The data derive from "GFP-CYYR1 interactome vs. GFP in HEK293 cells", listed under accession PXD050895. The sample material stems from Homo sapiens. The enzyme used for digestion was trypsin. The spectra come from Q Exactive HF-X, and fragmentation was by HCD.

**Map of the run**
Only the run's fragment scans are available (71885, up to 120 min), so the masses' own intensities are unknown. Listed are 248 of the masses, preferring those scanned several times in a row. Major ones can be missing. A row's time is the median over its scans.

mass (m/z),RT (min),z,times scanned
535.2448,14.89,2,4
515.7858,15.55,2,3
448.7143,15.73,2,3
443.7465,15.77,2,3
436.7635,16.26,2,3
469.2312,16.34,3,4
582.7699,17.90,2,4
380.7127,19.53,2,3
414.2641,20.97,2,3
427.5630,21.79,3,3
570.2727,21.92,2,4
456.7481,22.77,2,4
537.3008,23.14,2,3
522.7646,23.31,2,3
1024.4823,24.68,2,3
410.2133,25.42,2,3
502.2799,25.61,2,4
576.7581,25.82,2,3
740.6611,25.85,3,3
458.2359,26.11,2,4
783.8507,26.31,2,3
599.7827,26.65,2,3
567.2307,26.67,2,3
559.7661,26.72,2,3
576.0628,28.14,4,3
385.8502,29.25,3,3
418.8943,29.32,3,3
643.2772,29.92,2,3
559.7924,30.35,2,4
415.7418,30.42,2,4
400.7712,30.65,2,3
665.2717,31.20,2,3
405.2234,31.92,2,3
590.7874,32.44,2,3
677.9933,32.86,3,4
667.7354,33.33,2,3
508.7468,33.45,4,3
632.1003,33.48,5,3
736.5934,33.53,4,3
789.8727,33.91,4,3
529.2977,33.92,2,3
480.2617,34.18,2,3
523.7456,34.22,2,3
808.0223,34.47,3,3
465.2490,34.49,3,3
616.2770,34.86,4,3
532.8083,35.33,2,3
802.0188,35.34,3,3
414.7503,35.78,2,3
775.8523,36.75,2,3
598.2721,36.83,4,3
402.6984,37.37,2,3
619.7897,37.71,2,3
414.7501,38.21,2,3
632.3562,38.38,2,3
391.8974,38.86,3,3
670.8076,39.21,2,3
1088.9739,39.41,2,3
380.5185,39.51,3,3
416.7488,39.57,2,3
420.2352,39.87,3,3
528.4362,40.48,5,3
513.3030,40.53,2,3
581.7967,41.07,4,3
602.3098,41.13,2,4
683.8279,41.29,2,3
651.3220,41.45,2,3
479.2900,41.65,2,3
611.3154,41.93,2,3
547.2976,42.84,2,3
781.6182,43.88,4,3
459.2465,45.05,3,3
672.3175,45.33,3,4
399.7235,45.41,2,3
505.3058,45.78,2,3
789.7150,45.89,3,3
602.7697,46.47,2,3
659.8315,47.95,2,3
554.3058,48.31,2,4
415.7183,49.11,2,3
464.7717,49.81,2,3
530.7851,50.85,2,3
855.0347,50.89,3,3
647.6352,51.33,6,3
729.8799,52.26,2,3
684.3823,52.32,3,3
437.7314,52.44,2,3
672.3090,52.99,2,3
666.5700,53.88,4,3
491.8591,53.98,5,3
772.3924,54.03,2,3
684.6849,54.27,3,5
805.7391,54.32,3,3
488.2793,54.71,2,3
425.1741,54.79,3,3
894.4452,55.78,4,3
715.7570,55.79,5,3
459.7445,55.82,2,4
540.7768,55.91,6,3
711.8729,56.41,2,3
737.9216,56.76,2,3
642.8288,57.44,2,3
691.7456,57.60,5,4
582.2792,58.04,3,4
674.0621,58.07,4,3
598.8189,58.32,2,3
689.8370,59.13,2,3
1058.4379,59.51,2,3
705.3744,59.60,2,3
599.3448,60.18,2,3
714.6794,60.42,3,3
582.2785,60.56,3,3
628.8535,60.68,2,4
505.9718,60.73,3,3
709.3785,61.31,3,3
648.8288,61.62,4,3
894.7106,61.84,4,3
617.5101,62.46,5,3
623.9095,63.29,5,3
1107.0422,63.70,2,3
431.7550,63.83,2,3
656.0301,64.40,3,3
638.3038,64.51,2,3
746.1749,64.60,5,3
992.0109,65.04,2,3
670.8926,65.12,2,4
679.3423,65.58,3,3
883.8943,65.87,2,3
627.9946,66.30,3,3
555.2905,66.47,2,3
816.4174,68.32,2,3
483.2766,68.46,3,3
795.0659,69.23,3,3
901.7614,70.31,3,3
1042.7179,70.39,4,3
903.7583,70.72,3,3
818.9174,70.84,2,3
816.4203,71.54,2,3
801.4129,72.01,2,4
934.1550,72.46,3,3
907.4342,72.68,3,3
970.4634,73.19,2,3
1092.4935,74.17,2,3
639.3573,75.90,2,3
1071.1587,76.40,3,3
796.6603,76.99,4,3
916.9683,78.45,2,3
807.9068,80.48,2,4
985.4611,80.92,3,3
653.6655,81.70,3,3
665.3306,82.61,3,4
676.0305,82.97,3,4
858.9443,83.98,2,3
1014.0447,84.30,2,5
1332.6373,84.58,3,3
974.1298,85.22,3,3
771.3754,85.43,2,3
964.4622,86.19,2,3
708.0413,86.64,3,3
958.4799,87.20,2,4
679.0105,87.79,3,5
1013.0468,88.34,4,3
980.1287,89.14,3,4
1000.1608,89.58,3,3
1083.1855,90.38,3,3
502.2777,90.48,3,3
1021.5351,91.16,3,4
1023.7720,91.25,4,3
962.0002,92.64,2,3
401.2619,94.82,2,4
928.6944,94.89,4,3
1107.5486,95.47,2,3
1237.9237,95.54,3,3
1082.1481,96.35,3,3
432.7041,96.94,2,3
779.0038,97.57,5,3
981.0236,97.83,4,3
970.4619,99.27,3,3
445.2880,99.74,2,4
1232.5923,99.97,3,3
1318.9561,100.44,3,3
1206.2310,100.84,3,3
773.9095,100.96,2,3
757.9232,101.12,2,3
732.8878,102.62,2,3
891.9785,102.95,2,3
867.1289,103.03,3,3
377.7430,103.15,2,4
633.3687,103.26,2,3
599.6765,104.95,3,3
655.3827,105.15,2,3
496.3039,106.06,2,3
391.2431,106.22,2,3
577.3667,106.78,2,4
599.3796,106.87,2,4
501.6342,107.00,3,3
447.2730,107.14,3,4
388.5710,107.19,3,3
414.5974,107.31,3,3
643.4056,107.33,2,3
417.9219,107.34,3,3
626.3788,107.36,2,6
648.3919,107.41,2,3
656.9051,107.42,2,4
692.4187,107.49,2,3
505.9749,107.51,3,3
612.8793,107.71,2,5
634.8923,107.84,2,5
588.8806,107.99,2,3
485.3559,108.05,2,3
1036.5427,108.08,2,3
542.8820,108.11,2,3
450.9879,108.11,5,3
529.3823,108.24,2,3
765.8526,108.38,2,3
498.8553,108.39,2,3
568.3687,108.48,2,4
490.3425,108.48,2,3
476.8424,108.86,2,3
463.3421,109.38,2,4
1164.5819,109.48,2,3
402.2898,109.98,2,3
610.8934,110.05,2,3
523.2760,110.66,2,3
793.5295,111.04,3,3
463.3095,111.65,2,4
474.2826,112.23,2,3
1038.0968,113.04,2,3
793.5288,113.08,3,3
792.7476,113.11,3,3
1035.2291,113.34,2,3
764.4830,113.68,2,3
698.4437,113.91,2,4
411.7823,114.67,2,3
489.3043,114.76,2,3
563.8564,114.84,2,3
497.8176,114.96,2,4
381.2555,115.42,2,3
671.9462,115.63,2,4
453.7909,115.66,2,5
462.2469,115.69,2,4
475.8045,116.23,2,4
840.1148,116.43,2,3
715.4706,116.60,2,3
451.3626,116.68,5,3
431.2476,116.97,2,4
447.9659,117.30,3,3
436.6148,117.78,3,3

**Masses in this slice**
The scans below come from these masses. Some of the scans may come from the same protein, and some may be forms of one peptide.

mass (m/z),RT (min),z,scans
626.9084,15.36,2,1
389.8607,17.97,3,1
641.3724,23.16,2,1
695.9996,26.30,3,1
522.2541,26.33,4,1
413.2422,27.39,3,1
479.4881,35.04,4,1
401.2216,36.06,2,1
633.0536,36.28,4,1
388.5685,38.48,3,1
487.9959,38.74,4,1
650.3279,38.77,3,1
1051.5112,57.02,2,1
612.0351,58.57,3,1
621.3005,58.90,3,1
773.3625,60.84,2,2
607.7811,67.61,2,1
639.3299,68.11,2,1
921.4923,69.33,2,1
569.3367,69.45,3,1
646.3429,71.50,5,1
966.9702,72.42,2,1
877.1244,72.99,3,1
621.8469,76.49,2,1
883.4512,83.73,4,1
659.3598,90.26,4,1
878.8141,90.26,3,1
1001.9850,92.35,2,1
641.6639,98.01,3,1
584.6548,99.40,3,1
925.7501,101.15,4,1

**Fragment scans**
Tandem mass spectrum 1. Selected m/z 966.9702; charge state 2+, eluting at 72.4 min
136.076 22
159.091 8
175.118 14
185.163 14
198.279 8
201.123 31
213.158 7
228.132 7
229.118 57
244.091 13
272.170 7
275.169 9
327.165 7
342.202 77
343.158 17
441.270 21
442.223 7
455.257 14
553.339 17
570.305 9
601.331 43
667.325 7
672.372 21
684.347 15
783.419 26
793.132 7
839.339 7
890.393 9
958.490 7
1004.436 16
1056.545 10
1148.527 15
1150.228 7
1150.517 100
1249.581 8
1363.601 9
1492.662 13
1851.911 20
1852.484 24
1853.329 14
Sequence: DLLVENVPYCDAPTQKQ [confident, 99%]
Protein: Complex III assembly factor LYRM7 (LYRM7, Q5U5X0)
Assigned peaks: 136.076 is immonium Y, 185.163 is int LV-CO, 201.123 is a2, 213.158 is int LV, 229.118 is b2, 244.091 is int EN, 275.169 is y2, 327.165 is int PTQ, 342.202 is b3, 343.158 is int VEN, 441.270 is b4, 455.257 is int PTQK, 570.305 is b5, 601.331 is y5, 667.325 is b6-NH3, 672.372 is y6, 684.347 is b6, 783.419 is b7, 890.393 is y8, 1150.517 is y10, 1249.581 is y11, 1363.601 is y12, 1492.662 is y13

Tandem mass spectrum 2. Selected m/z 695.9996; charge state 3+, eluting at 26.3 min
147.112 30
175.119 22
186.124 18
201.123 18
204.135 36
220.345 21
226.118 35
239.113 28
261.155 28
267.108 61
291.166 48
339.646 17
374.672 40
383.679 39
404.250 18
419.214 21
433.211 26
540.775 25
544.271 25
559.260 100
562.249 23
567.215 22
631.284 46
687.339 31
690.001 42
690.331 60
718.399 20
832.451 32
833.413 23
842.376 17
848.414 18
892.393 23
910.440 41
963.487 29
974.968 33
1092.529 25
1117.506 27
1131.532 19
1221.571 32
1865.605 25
Sequence: HEDANKAVEEMNGKEISGK [confident, 99%]
Protein: Polyadenylate-binding protein 4 (PABPC4, Q13310)
Assigned peaks: 147.112 is y1, 186.124 is y2-H2O, 201.123 is int IS, 204.135 is y2, 239.113 is a2, 267.108 is b2, 291.166 is y3, 339.646 is b6-NH3^2, 374.672 is b7-H2O^2, 383.679 is b7^2, 404.250 is y4, 433.211 is b8^2, 562.249 is b10^2, 567.215 is b5, 687.339 is y13-H2O^2, 690.001 is precursor-H2O^3, 690.331 is precursor-NH3^3, 718.399 is y7, 832.451 is y8, 910.440 is y17^2, 963.487 is y9, 974.968 is y18^2, 1092.529 is y10, 1221.571 is y11

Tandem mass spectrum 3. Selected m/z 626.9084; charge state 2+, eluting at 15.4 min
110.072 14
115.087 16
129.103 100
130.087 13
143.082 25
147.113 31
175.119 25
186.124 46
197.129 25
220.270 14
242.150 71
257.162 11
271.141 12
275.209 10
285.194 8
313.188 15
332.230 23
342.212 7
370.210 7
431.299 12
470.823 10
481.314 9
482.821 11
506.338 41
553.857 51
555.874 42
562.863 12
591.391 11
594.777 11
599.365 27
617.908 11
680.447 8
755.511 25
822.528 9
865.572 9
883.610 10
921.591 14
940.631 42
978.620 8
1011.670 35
Sequence: AAVAGKKPVVGKK [confident, 99%]
Protein: Large ribosomal subunit protein uL4 (RPL4, P36578)
Assigned peaks: 115.087 is a2, 129.103 is y1-H2O, 130.087 is y1-NH3, 143.082 is b2, 147.113 is y1, 186.124 is int GK, 197.129 is int PV, 242.150 is b3, 257.162 is int AGK, 275.209 is y2, 285.194 is a4, 313.188 is b4, 332.230 is y3, 342.212 is a5, 370.210 is b5, 431.299 is y4, 470.823 is y9^2, 481.314 is int PVVGK, 506.338 is y10^2, 553.857 is b12^2, 555.874 is y11^2, 591.391 is y12^2, 617.908 is precursor-H2O^2, 755.511 is y7, 822.528 is b9, 883.610 is y8, 921.591 is b10, 940.631 is y9, 978.620 is b11, 1011.670 is y10

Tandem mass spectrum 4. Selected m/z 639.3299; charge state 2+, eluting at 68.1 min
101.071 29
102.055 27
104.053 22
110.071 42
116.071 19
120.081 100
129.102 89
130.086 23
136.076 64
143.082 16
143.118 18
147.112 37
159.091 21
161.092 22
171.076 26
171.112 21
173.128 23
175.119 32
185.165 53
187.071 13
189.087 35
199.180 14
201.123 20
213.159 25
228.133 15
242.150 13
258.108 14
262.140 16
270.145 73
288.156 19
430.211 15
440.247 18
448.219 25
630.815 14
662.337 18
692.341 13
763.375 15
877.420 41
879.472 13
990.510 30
Sequence: STVINAMLWDK [confident, 99%]
Protein: Mitofusin-2 (MFN2, O95140)
Assigned peaks: 104.053 is immonium M, 129.102 is y1-H2O, 130.086 is y1-NH3, 147.112 is y1, 159.091 is immonium W, 161.092 is a2, 171.076 is b2-H2O, 189.087 is b2, 262.140 is y2, 270.145 is b3-H2O, 288.156 is b3, 430.211 is y3-H2O, 448.219 is y3, 630.815 is precursor-NH3^2, 692.341 is y5, 763.375 is y6, 877.420 is y7, 990.510 is y8

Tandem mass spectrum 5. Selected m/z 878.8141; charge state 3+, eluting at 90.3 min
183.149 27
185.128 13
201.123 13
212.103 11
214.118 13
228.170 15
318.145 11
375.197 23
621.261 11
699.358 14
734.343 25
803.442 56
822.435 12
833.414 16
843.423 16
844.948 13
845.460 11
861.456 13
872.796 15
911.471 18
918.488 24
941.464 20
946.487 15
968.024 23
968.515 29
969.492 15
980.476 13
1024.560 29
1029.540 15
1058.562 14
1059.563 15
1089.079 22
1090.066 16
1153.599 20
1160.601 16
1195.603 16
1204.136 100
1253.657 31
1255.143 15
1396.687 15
Sequence: KVTEELLTDNRYLLLVLMDAER [confident, 99%]
Protein: Signal recognition particle subunit SRP68 (SRP68, Q9UHB9)
Assigned peaks: 201.123 is int VT, 228.170 is b2, 375.197 is y3, 621.261 is y5, 734.343 is y6, 803.442 is y13^2, 833.414 is y7, 844.948 is b14^2, 872.796 is precursor-H2O^3, 911.471 is y15^2, 946.487 is y8, 968.024 is y16^2, 1024.560 is y17^2, 1029.540 is b9, 1089.079 is y18^2, 1153.599 is y19^2, 1195.603 is y20-NH3^2, 1204.136 is y20^2, 1253.657 is y21^2

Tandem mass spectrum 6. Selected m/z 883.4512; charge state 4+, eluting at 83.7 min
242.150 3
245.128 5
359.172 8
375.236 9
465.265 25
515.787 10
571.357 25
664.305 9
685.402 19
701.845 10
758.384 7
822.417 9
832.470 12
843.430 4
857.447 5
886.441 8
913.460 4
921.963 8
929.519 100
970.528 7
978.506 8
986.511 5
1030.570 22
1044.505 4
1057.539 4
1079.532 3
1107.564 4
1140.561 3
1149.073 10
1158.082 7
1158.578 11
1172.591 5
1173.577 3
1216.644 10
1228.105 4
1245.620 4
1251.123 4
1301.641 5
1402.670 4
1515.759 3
Sequence: VDKDRSGVISDTELQQALSNGTWTPFNPVTVR [confident, 99%]
Protein: Programmed cell death protein 6 (PDCD6, O75340)
Assigned peaks: 242.150 is int LQ, 245.128 is int PF, 359.172 is int PFN, 375.236 is y3, 465.265 is y8^2, 515.787 is y9^2, 571.357 is y5, 685.402 is y6, 701.845 is b13^2, 758.384 is b7, 822.417 is b15^2, 832.470 is y7, 857.447 is b8, 886.441 is b16^2, 913.460 is b17-NH3^2, 921.963 is b17^2, 929.519 is y8, 970.528 is b9, 978.506 is b18^2, 1030.570 is y9, 1107.564 is b21^2, 1149.073 is b22-H2O^2, 1158.082 is b22^2, 1158.578 is b22^2 M+1, 1172.591 is b11, 1216.644 is y10, 1251.123 is b23^2, 1301.641 is b24^2, 1402.670 is b13, 1515.759 is b14

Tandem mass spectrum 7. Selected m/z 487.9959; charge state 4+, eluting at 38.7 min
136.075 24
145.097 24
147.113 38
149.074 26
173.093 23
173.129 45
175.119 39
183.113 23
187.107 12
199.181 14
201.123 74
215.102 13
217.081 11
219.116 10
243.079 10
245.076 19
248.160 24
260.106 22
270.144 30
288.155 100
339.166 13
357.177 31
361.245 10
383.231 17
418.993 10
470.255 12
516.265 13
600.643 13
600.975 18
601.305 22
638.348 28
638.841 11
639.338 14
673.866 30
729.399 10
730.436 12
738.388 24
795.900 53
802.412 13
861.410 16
Sequence: MQVDEAASREDKLDLTK [confident, 99%]
Protein: HIRA-interacting protein 3 (HIRIP3, Q9BW71)
Assigned peaks: 147.113 is y1, 243.079 is b2-NH3, 248.160 is y2, 260.106 is b2, 361.245 is y3, 638.348 is y11^2, 673.866 is y12^2, 738.388 is y13^2, 795.900 is y14^2

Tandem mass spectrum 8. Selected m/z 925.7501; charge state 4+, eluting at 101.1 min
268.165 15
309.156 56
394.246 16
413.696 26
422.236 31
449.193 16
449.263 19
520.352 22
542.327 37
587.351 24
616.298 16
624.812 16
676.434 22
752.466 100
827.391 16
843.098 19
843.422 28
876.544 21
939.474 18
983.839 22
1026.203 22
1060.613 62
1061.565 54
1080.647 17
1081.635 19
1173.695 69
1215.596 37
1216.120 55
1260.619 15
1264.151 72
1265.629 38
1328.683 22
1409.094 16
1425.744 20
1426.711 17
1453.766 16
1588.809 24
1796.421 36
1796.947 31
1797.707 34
Sequence: KATLQPLPPNLPPVTYMHIYETDGFSLGVFLLK [probable, 90%]
Protein: 2-aminoethanethiol dioxygenase (ADO, Q96SZ5)
Assigned peaks: 309.156 is int PPN, 422.236 is int LPPN, 520.352 is y4, 542.327 is b5, 587.351 is b11^2, 676.434 is y6, 752.466 is b7, 843.098 is y22^3, 876.544 is y8, 1060.613 is b10, 1080.647 is y10, 1173.695 is b11, 1264.151 is y22^2, 1425.744 is y13, 1588.809 is y14

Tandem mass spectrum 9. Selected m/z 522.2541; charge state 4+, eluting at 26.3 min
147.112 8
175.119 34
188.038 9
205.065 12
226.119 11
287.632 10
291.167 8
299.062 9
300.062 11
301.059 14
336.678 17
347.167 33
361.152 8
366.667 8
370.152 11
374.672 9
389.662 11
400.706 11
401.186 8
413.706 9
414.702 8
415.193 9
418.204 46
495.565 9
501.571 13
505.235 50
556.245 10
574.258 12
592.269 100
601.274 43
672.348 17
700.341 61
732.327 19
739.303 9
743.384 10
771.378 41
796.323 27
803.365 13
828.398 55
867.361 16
Sequence: HEDANKAVEEMNGKEISGK [possible, 60%]
Protein: Polyadenylate-binding protein 4 (PABPC4, Q13310), if the peptide is right
Assigned peaks: 147.112 is y1, 291.167 is y3, 374.672 is b7-H2O^2

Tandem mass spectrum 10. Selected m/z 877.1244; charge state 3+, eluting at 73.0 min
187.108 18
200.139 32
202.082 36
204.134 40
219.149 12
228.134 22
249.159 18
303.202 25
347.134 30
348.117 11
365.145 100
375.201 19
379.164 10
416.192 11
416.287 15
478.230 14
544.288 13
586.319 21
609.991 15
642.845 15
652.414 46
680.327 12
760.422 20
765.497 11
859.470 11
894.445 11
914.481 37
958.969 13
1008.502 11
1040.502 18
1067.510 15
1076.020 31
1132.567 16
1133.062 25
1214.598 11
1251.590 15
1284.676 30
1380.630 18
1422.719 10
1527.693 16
Sequence: VFQGNSNFRDPVQNNFIPPIVAR [possible, 60%]
Protein: Discoidin, CUB and LCCL domain-containing protein 1 (DCBLD1, Q8N8Z6), if the peptide is right
Assigned peaks: 219.149 is a2, 375.201 is b3, 652.414 is y6, 765.497 is y7, 859.470 is y15-H2O^2
Probably mixed in: NLFEDQNTLTSICEK/2 at m/z 877.92, with 228.134 is b2, 379.164 is y3, 680.327 is y6, 1008.502 is y9, 1251.590 is y11, 1380.630 is y12, 1527.693 is y13

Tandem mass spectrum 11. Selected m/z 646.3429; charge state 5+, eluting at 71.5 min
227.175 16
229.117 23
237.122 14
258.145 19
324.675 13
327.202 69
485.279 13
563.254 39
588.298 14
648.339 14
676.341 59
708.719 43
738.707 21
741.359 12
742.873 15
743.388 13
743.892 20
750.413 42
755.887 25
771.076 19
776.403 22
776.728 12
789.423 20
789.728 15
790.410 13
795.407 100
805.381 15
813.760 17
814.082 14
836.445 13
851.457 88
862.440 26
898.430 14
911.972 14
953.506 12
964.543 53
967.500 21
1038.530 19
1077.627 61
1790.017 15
Sequence: QRDYILEGEPGKVSNLQYLHSYLTYIK [possible, 60%]
Protein: Signal recognition particle subunit SRP68 (SRP68, Q9UHB9), if the peptide is right
Assigned peaks: 563.254 is b4, 676.341 is b5, 708.719 is y18^3, 743.388 is b13^2, 743.892 is b13^2 M+1, 789.423 is b6, 813.760 is y21^3, 851.457 is y22^3
Probably mixed in: NVLLTGATGFLGK/2 at m/z 645.87, with 327.202 is b3, 750.413 is y8, 964.543 is y10, 1077.627 is y11

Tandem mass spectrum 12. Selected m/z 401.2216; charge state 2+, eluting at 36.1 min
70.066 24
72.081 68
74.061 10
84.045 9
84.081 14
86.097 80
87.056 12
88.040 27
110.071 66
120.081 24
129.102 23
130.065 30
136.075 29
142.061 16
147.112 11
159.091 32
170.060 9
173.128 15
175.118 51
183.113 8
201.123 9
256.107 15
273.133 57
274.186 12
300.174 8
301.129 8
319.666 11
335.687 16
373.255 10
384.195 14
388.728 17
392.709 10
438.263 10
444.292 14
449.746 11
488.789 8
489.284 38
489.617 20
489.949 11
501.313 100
Sequence: NWGAVVR [confident, 99%]
Protein: Zinc finger C3HC-type protein 1 (ZC3HC1, Q86WB0)
Assigned peaks: 72.081 is immonium V, 87.056 is a1, 159.091 is immonium W, 175.118 is y1, 273.133 is a2, 274.186 is y2, 301.129 is b2, 335.687 is y6-NH3^2, 373.255 is y3, 392.709 is precursor-NH3^2, 444.292 is y4, 501.313 is y5

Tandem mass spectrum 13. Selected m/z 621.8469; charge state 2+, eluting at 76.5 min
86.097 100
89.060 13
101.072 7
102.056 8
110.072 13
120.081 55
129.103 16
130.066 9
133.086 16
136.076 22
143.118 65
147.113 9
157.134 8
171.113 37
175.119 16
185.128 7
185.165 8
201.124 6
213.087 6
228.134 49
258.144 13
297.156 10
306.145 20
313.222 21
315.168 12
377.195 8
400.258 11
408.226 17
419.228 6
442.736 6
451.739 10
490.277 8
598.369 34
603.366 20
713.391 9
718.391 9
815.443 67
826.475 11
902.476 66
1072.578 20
Sequence: GLGLSPDLIVCR [confident, 99%]
Protein: CTP synthase 2 (CTPS2, Q9NRF8)
Assigned peaks: 86.097 is immonium L/I, 143.118 is a2, 171.113 is b2, 175.119 is y1, 201.124 is int LS, 213.087 is int PD, 228.134 is b3, 258.144 is int GLS, 377.195 is y3, 408.226 is y7^2, 442.736 is y8-H2O^2, 451.739 is y8^2, 490.277 is y4, 603.366 is y5, 718.391 is y6, 815.443 is y7, 902.476 is y8, 1072.578 is y10

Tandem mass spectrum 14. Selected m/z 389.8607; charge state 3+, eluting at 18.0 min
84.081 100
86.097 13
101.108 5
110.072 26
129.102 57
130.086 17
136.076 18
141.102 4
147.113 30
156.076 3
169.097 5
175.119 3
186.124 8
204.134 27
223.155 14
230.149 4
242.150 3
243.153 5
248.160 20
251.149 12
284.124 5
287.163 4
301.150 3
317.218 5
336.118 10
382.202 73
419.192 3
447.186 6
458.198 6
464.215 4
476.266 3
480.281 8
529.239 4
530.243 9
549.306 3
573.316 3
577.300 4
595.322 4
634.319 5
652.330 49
Sequence: RGEDHPAVMR [probable, 90%]
Protein: HIRA-interacting protein 3 (HIRIP3, Q9BW71)
Assigned peaks: 110.072 is immonium H, 175.119 is y1, 287.163 is y5^2, 458.198 is b4, 476.266 is y4, 573.316 is y5
Probably mixed in: KGDYLGK/2 at m/z 390.72, with 147.113 is y1, 186.124 is b2, 204.134 is y2, 301.150 is b3, 317.218 is y3, 464.215 is b4, 480.281 is y4, 577.300 is b5, 634.319 is b6, 652.330 is y6

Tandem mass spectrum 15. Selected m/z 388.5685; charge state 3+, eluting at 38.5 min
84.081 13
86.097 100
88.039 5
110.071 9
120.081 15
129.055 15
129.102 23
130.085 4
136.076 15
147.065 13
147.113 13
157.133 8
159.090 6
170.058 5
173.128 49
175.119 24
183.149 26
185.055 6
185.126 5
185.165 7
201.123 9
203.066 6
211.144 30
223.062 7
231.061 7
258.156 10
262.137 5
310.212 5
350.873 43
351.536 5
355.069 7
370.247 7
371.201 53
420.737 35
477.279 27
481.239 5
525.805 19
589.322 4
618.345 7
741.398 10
Sequence: LPLVPESPRR [confident, 99%]
Protein: Zinc finger C3HC-type protein 1 (ZC3HC1, Q86WB0)
Assigned peaks: 86.097 is immonium L/I, 175.119 is y1, 183.149 is a2, 211.144 is b2, 258.156 is y4^2, 310.212 is int PLV, 350.873 is y9^3, 371.201 is y6^2, 420.737 is y7^2, 477.279 is y8^2, 525.805 is y9^2, 741.398 is y6

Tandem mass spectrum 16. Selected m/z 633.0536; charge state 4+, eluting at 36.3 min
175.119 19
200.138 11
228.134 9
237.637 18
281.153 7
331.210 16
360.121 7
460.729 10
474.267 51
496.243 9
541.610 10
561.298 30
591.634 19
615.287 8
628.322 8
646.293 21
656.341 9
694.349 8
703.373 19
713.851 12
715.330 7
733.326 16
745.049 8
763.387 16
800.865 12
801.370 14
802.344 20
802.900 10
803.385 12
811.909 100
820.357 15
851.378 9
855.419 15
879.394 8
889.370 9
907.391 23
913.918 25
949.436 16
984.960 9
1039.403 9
Sequence: TRSWDSSSPVDRPEPEAASPTTR [confident, 99%]
Protein: Zinc finger C3HC-type protein 1 (ZC3HC1, Q86WB0)
Assigned peaks: 175.119 is y1, 237.637 is y4^2, 281.153 is y5^2, 474.267 is y4, 541.610 is y15^3, 561.298 is y5, 646.293 is b5, 656.341 is y12^2, 694.349 is int PVDRPE, 703.373 is y7, 713.851 is y13^2, 733.326 is b6, 763.387 is y14^2, 800.865 is b14^2, 801.370 is b14^2 M+1, 802.344 is b7-H2O, 802.900 is y15-H2O^2, 811.909 is y15^2, 820.357 is b7, 855.419 is y16^2, 879.394 is a8, 907.391 is b8, 913.918 is b16^2, 949.436 is b17^2, 984.960 is b18^2

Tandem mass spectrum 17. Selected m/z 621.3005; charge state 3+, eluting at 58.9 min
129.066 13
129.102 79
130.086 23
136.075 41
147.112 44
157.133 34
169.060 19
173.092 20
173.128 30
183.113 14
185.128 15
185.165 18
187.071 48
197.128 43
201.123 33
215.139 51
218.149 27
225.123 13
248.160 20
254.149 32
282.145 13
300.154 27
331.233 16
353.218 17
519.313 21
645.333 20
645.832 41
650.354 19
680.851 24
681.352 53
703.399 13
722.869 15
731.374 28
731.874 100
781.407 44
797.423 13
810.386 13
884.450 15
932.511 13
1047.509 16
Sequence: EIEDAEKYSFMATVTK [confident, 99%]
Protein: S-adenosylhomocysteine hydrolase-like protein 1 (AHCYL1, O43865)
Assigned peaks: 129.102 is y1-H2O, 130.086 is y1-NH3, 136.075 is immonium Y, 147.112 is y1, 215.139 is a2, 225.123 is b2-H2O, 248.160 is y2, 519.313 is y5, 650.354 is y6, 797.423 is y7, 810.386 is y14^2, 884.450 is y8, 1047.509 is y9

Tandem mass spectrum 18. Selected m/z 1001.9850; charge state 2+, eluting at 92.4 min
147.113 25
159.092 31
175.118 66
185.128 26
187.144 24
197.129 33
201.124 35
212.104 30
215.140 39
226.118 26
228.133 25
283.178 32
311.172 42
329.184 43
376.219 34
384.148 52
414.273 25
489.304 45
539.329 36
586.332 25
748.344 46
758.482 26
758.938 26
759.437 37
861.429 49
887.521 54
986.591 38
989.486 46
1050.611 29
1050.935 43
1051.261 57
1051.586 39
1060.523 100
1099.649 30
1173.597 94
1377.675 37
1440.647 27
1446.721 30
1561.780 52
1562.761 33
Sequence: EIGPNDGFLAQLCQLNDR [probable, 90%]
Protein: Dual specificity protein phosphatase 3 (DUSP3, P51452)
Assigned peaks: 175.118 is y1, 215.140 is a2, 748.344 is y6, 861.429 is y7, 989.486 is y8, 1060.523 is y9, 1173.597 is y10, 1377.675 is y12
Probably mixed in: LGGTIDDCELVEGLVLTQK/2 at m/z 1002.02, with 147.113 is y1, 228.133 is b3, 329.184 is b4, 376.219 is y3, 489.304 is y4, 758.482 is y7, 887.521 is y8, 986.591 is y9, 1561.780 is y14

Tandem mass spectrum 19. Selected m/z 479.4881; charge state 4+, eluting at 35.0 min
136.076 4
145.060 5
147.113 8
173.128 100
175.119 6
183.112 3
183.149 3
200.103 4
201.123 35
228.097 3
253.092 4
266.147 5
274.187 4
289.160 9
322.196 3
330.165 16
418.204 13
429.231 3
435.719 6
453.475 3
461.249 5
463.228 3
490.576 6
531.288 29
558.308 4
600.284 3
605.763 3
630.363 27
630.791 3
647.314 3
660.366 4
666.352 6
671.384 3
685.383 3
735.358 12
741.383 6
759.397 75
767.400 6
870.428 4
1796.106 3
Sequence: SGTSIPLHDHPGMHGMLK [probable, 90%]
Protein: 2-aminoethanethiol dioxygenase (ADO, Q96SZ5)
Assigned peaks: 145.060 is b2, 147.113 is y1, 228.097 is b3-H2O, 435.719 is y8^2, 490.576 is y13^3, 600.284 is b12^2, 735.358 is y13^2, 870.428 is y8
Probably mixed in: SIEVIENR/2 at m/z 480.26, with 175.119 is y1, 201.123 is b2, 289.160 is y2, 330.165 is b3, 418.204 is y3, 429.231 is b4, 531.288 is y4, 759.397 is y6

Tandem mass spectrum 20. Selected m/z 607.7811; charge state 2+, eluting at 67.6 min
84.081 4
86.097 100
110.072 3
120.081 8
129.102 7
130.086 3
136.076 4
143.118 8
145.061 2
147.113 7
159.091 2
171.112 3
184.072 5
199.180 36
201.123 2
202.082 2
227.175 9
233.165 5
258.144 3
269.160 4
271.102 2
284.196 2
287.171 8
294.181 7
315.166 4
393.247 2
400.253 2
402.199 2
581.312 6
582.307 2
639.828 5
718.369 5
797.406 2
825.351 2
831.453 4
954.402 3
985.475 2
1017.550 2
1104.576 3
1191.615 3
Sequence: LFESMLSECR [possible, 60%]
Protein: Signal recognition particle subunit SRP68 (SRP68, Q9UHB9), if the peptide is right
Assigned peaks: 86.097 is immonium L/I, 120.081 is immonium F, 201.123 is int LS, 233.165 is a2, 825.351 is y7, 954.402 is y8
Probably mixed in: ILGSGISSSSVLHGMVFK/3 at m/z 607.00, with 147.113 is y1, 227.175 is b2, 284.196 is b3, 294.181 is y2, 393.247 is y3, 581.312 is y5, 718.369 is y6, 831.453 is y7, 1017.550 is y9, 1191.615 is y11

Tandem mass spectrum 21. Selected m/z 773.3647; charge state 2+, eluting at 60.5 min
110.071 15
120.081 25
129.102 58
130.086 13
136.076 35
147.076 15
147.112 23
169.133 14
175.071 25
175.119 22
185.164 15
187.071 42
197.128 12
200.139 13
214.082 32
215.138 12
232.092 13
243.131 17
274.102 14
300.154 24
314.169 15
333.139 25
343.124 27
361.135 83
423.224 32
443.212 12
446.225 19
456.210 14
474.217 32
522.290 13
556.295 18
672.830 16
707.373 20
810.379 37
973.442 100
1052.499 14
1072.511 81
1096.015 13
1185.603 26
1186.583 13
Sequence: SSGEIVYCGQVFEK [confident, 99%]
Protein: Large ribosomal subunit protein eL20 (RPL18A, Q02543)
Assigned peaks: 120.081 is immonium F, 129.102 is y1-H2O, 130.086 is y1-NH3, 136.076 is immonium Y, 147.076 is a2, 147.112 is y1, 175.071 is b2, 187.071 is int GE, 214.082 is b3-H2O, 232.092 is b3, 274.102 is int SGE, 300.154 is int GEI, 333.139 is a4, 343.124 is b4-H2O, 361.135 is b4, 423.224 is y3, 446.225 is a5, 456.210 is b5-H2O, 474.217 is b5, 522.290 is y4, 707.373 is y6, 810.379 is y7, 973.442 is y8, 1072.511 is y9, 1185.603 is y10

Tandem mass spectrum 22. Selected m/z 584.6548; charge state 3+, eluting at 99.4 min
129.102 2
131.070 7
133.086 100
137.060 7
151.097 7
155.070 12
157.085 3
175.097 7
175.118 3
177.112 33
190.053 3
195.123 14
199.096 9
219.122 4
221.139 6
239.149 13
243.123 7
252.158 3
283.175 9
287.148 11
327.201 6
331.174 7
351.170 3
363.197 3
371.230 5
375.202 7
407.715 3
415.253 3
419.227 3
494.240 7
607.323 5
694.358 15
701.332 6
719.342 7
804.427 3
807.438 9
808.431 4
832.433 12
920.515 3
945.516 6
Sequence: RFADAASLLLSLMTSR [confident, 99%]
Protein: Nuclear pore complex protein Nup85 (NUP85, Q9BW27)
Assigned peaks: 175.118 is y1, 287.148 is b2-NH3, 351.170 is b7-H2O^2, 363.197 is y3, 407.715 is b8-H2O^2, 494.240 is y4, 607.323 is y5, 694.358 is y6, 701.332 is b7-H2O, 719.342 is b7, 807.438 is y7, 832.433 is b8, 920.515 is y8, 945.516 is b9

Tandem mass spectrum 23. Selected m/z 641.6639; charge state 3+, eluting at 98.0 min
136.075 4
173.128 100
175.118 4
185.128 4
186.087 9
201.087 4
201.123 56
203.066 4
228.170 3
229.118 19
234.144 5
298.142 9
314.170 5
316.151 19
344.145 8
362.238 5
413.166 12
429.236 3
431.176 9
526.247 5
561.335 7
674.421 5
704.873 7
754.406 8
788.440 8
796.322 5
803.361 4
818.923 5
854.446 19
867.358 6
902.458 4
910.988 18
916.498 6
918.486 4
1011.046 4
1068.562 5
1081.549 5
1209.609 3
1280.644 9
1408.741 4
Sequence: GQIAFDDFIQGCIVLQR [probable, 90%]
Protein: Programmed cell death protein 6 (PDCD6, O75340)
Assigned peaks: 175.118 is y1, 186.087 is b2, 788.440 is y7, 916.498 is y8
Probably mixed in: SLDLDSIIAEVKAQYEDIAQKSK/4 at m/z 641.84, with 201.123 is b2, 234.144 is y2, 316.151 is b3, 362.238 is y3, 429.236 is b4, 561.335 is y5, 674.421 is y6, 918.486 is y8, 1081.549 is y9, 1209.609 is y10, 1280.644 is y11, 1408.741 is y12

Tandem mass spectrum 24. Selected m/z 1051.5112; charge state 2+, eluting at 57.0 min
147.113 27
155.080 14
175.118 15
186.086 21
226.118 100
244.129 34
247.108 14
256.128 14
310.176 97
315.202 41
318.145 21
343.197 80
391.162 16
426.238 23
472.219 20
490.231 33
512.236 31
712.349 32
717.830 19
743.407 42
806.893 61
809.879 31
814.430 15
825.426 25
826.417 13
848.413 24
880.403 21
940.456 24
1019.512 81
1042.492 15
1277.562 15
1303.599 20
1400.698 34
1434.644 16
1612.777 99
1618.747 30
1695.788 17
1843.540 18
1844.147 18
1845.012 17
Sequence: ATAVM(+15.99)PDGQFKDISLSDYK [confident, 99%]
Protein: Peroxiredoxin-1 (PRDX1, Q06830)
Assigned peaks: 147.113 is y1, 155.080 is b2-H2O, 186.086 is int GQ, 226.118 is b3-H2O, 244.129 is b3, 247.108 is int VM(+15.99), 310.176 is y2, 315.202 is a4, 318.145 is int AVM(+15.99), 343.197 is b4, 472.219 is b5-H2O, 490.231 is b5, 512.236 is y4, 712.349 is y6, 806.893 is y14^2, 825.426 is y7, 848.413 is y15-CH4SO^2, 880.403 is y15^2, 940.456 is y8, 1019.512 is precursor-CH4SO^2, 1042.492 is precursor-H2O^2, 1277.562 is b12, 1400.698 is y12, 1612.777 is y14

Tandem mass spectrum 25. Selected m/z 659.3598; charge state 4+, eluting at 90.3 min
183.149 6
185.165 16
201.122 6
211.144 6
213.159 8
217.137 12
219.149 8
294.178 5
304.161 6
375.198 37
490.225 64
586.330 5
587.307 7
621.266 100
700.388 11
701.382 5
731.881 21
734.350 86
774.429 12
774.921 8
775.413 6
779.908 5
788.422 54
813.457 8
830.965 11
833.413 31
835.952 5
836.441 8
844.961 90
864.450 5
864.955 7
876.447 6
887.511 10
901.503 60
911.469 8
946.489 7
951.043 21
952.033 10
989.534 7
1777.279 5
Same neutral mass as scan 5, at another charge and at about the same time. The peaks in common include that scan's b14^2, y3, y5, y6, y7, y8 and y15^2.
Sequence: KVTEELLTDNRYLLLVLMDAER [confident, 99%]
Protein: Signal recognition particle subunit SRP68 (SRP68, Q9UHB9)
Assigned peaks: 185.165 is int LV-CO, 201.122 is int VT, 211.144 is b2-NH3, 213.159 is int LV, 304.161 is y2, 375.198 is y3, 490.225 is y4, 587.307 is b5, 621.266 is y5, 700.388 is b6, 731.881 is b12^2, 734.350 is y6, 779.908 is b13-NH3^2, 788.422 is b13^2, 813.457 is b7, 833.413 is y7, 835.952 is b14-H2O^2, 836.441 is b14-NH3^2, 844.961 is b14^2, 901.503 is b15^2, 911.469 is y15^2, 946.489 is y8, 951.043 is b16^2

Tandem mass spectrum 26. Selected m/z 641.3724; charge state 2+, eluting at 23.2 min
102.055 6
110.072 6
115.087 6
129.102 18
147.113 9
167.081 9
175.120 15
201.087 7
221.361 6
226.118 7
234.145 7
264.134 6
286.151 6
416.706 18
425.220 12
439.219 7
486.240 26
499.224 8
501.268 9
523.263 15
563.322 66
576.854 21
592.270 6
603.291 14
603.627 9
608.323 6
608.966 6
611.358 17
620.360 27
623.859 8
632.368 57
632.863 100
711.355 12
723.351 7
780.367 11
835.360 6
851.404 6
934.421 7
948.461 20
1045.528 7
Sequence: EREAVRPGVLR [probable, 90%]
Protein: 2-aminoethanethiol dioxygenase (ADO, Q96SZ5)
Assigned peaks: 102.055 is a1, 175.120 is y1, 286.151 is b2, 486.240 is b4, 576.854 is y10^2, 632.368 is precursor-H2O^2, 632.863 is precursor-NH3^2

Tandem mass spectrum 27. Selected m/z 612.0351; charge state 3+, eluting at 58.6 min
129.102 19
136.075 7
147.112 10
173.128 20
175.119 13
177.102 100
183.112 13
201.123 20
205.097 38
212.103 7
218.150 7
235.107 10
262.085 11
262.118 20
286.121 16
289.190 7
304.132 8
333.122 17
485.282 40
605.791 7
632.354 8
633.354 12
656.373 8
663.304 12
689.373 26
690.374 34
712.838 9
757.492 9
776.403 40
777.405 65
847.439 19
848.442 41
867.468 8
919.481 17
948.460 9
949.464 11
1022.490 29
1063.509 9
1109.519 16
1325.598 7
Sequence: KGQTQIPNPLLKDILR [probable, 90%]
Protein: Transcription termination factor 4, mitochondrial (MTERF4, Q7Z6M4)
Assigned peaks: 175.119 is y1, 656.373 is b6, 757.492 is y6, 867.468 is b8

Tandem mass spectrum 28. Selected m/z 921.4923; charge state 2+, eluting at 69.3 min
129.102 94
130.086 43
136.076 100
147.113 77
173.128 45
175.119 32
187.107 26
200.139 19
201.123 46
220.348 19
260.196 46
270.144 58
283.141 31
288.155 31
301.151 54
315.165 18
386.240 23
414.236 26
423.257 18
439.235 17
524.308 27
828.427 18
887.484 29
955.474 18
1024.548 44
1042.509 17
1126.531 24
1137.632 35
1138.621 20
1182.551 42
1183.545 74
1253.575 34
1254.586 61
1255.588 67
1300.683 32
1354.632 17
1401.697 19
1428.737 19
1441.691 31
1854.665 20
Sequence: VSNLQYLHSYLTYIK [confident, 99%]
Protein: Signal recognition particle subunit SRP68 (SRP68, Q9UHB9)
Assigned peaks: 129.102 is y1-H2O, 130.086 is y1-NH3, 136.076 is immonium Y, 147.113 is y1, 187.107 is b2, 260.196 is y2, 283.141 is b3-H2O, 301.151 is b3, 315.165 is int SNL, 386.240 is a4, 414.236 is b4, 423.257 is y3, 524.308 is y4, 828.427 is y13^2, 887.484 is y7, 1024.548 is y8, 1137.632 is y9, 1300.683 is y10, 1401.697 is b12-H2O, 1428.737 is y11

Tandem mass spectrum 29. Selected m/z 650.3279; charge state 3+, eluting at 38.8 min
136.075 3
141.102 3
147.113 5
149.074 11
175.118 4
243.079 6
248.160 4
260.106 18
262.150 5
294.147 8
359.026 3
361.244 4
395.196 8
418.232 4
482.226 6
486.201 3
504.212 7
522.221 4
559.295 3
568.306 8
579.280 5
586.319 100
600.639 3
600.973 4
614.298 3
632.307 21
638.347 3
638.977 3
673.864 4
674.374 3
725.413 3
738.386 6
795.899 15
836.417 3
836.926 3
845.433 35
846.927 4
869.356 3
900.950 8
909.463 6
The same neutral mass as scan 7, at another charge and at about the same time. Shared peaks include that scan's b2, y1, y2, y3, y11^2, y12^2, y13^2 and y14^2.
Sequence: MQVDEAASREDKLDLTK [confident, 99%]
Protein: HIRA-interacting protein 3 (HIRIP3, Q9BW71)
Assigned peaks: 147.113 is y1, 243.079 is b2-NH3, 248.160 is y2, 260.106 is b2, 361.244 is y3, 638.347 is y11^2, 673.864 is y12^2, 738.386 is y13^2, 795.899 is y14^2, 836.926 is y15-NH3^2, 845.433 is y15^2, 900.950 is y16-NH3^2, 909.463 is y16^2

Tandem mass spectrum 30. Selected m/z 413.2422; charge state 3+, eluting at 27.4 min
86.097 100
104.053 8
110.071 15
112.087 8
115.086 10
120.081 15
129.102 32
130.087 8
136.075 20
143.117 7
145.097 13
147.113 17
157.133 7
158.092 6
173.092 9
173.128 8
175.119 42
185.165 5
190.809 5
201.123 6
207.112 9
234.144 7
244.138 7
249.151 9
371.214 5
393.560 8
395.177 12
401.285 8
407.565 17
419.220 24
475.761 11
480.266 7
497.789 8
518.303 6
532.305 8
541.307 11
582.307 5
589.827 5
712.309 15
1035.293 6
Sequence: RSPRPQDLIR [confident, 99%]
Protein: Signal recognition particle subunit SRP68 (SRP68, Q9UHB9)
Assigned peaks: 86.097 is immonium L/I, 112.087 is immonium R-NH3, 158.092 is y1-NH3, 175.119 is y1, 244.138 is b2, 249.151 is b4^2, 371.214 is y6^2, 401.285 is y3, 407.565 is precursor-NH3^3, 419.220 is b7^2, 475.761 is b8^2, 480.266 is b4-NH3, 497.789 is y8^2, 532.305 is b9^2, 541.307 is y9^2

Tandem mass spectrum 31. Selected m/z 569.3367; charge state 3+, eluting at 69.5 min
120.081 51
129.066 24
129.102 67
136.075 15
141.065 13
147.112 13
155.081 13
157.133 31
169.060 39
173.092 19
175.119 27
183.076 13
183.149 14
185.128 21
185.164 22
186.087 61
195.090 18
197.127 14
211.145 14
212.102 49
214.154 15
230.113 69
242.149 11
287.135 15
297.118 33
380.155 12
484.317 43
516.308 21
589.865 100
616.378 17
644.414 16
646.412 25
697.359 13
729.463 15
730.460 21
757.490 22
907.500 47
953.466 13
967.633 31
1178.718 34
Sequence: GQTQIPNPLLKDILR [confident, 99%]
Protein: Transcription termination factor 4, mitochondrial (MTERF4, Q7Z6M4)
Assigned peaks: 169.060 is b2-NH3, 175.119 is y1, 186.087 is b2, 287.135 is b3, 484.317 is y8^2, 516.308 is y4, 589.865 is y10^2, 644.414 is y5, 646.412 is y11^2, 757.490 is y6, 967.633 is y8, 1178.718 is y10

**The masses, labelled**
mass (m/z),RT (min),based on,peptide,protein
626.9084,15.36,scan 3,AAVAGKKPVVGKK,RPL4
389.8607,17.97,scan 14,RGEDHPAVMR,HIRIP3
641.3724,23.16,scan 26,EREAVRPGVLR,ADO
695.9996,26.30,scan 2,HEDANKAVEEMNGKEISGK,PABPC4
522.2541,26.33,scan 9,HEDANKAVEEMNGKEISGK (uncertain),"PABPC4, if the peptide is right"
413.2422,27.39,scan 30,RSPRPQDLIR,SRP68
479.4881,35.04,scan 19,SGTSIPLHDHPGMHGMLK,ADO
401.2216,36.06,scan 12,NWGAVVR,ZC3HC1
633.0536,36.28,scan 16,TRSWDSSSPVDRPEPEAASPTTR,ZC3HC1
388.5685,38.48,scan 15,LPLVPESPRR,ZC3HC1
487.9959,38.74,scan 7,MQVDEAASREDKLDLTK,HIRIP3
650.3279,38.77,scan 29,MQVDEAASREDKLDLTK,HIRIP3
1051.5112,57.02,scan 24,ATAVM(+15.99)PDGQFKDISLSDYK,PRDX1
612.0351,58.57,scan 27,KGQTQIPNPLLKDILR,MTERF4
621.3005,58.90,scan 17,EIEDAEKYSFMATVTK,AHCYL1
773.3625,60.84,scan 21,SSGEIVYCGQVFEK,RPL18A
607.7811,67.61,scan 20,LFESMLSECR (uncertain),"SRP68, if the peptide is right"
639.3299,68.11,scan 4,STVINAMLWDK,MFN2
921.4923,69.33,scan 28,VSNLQYLHSYLTYIK,SRP68
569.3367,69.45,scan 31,GQTQIPNPLLKDILR,MTERF4
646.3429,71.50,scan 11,QRDYILEGEPGKVSNLQYLHSYLTYIK (uncertain),"SRP68, if the peptide is right"
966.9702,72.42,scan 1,DLLVENVPYCDAPTQKQ,LYRM7
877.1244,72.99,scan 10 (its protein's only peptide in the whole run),VFQGNSNFRDPVQNNFIPPIVAR (uncertain),"DCBLD1, if the peptide is right (rests on one peptide)"
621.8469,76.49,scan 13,GLGLSPDLIVCR,CTPS2
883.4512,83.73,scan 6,VDKDRSGVISDTELQQALSNGTWTPFNPVTVR,PDCD6
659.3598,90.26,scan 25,KVTEELLTDNRYLLLVLMDAER,SRP68
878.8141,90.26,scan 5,KVTEELLTDNRYLLLVLMDAER,SRP68
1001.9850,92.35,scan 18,EIGPNDGFLAQLCQLNDR,DUSP3
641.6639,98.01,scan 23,GQIAFDDFIQGCIVLQR,PDCD6
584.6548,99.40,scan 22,RFADAASLLLSLMTSR,NUP85
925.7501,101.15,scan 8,KATLQPLPPNLPPVTYMHIYETDGFSLGVFLLK,ADO

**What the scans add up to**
- Scans 5, 25, 28 and 30: 3 peptides of Signal recognition particle subunit SRP68 (SRP68, Q9UHB9). These scans cover residues 112-133, 373-387 and 417-426 of its 627 residues. Scans 11 and 20 may belong here too.
- Scans 6 and 23: 2 peptides of Programmed cell death protein 6 (PDCD6, O75340). These scans cover residues 35-66 and 144-160 of its 191 residues.
- Scans 7, 14 and 29: 2 peptides of HIRA-interacting protein 3 (HIRIP3, Q9BW71). These scans cover residues 61-77 and 419-428 of its 556 residues.
- Scans 8, 19 and 26: 3 peptides of 2-aminoethanethiol dioxygenase (ADO, Q96SZ5). These scans cover residues 72-122 and 161-171 of its 270 residues.
- Scans 12, 15 and 16: 3 peptides of Zinc finger C3HC-type protein 1 (ZC3HC1, Q86WB0). These scans cover residues 17-23, 315-324 and 352-374 of its 502 residues.
- Scans 27 and 31: 2 peptides of Transcription termination factor 4, mitochondrial (MTERF4, Q7Z6M4). These scans cover residues 280-295 of its 381 residues.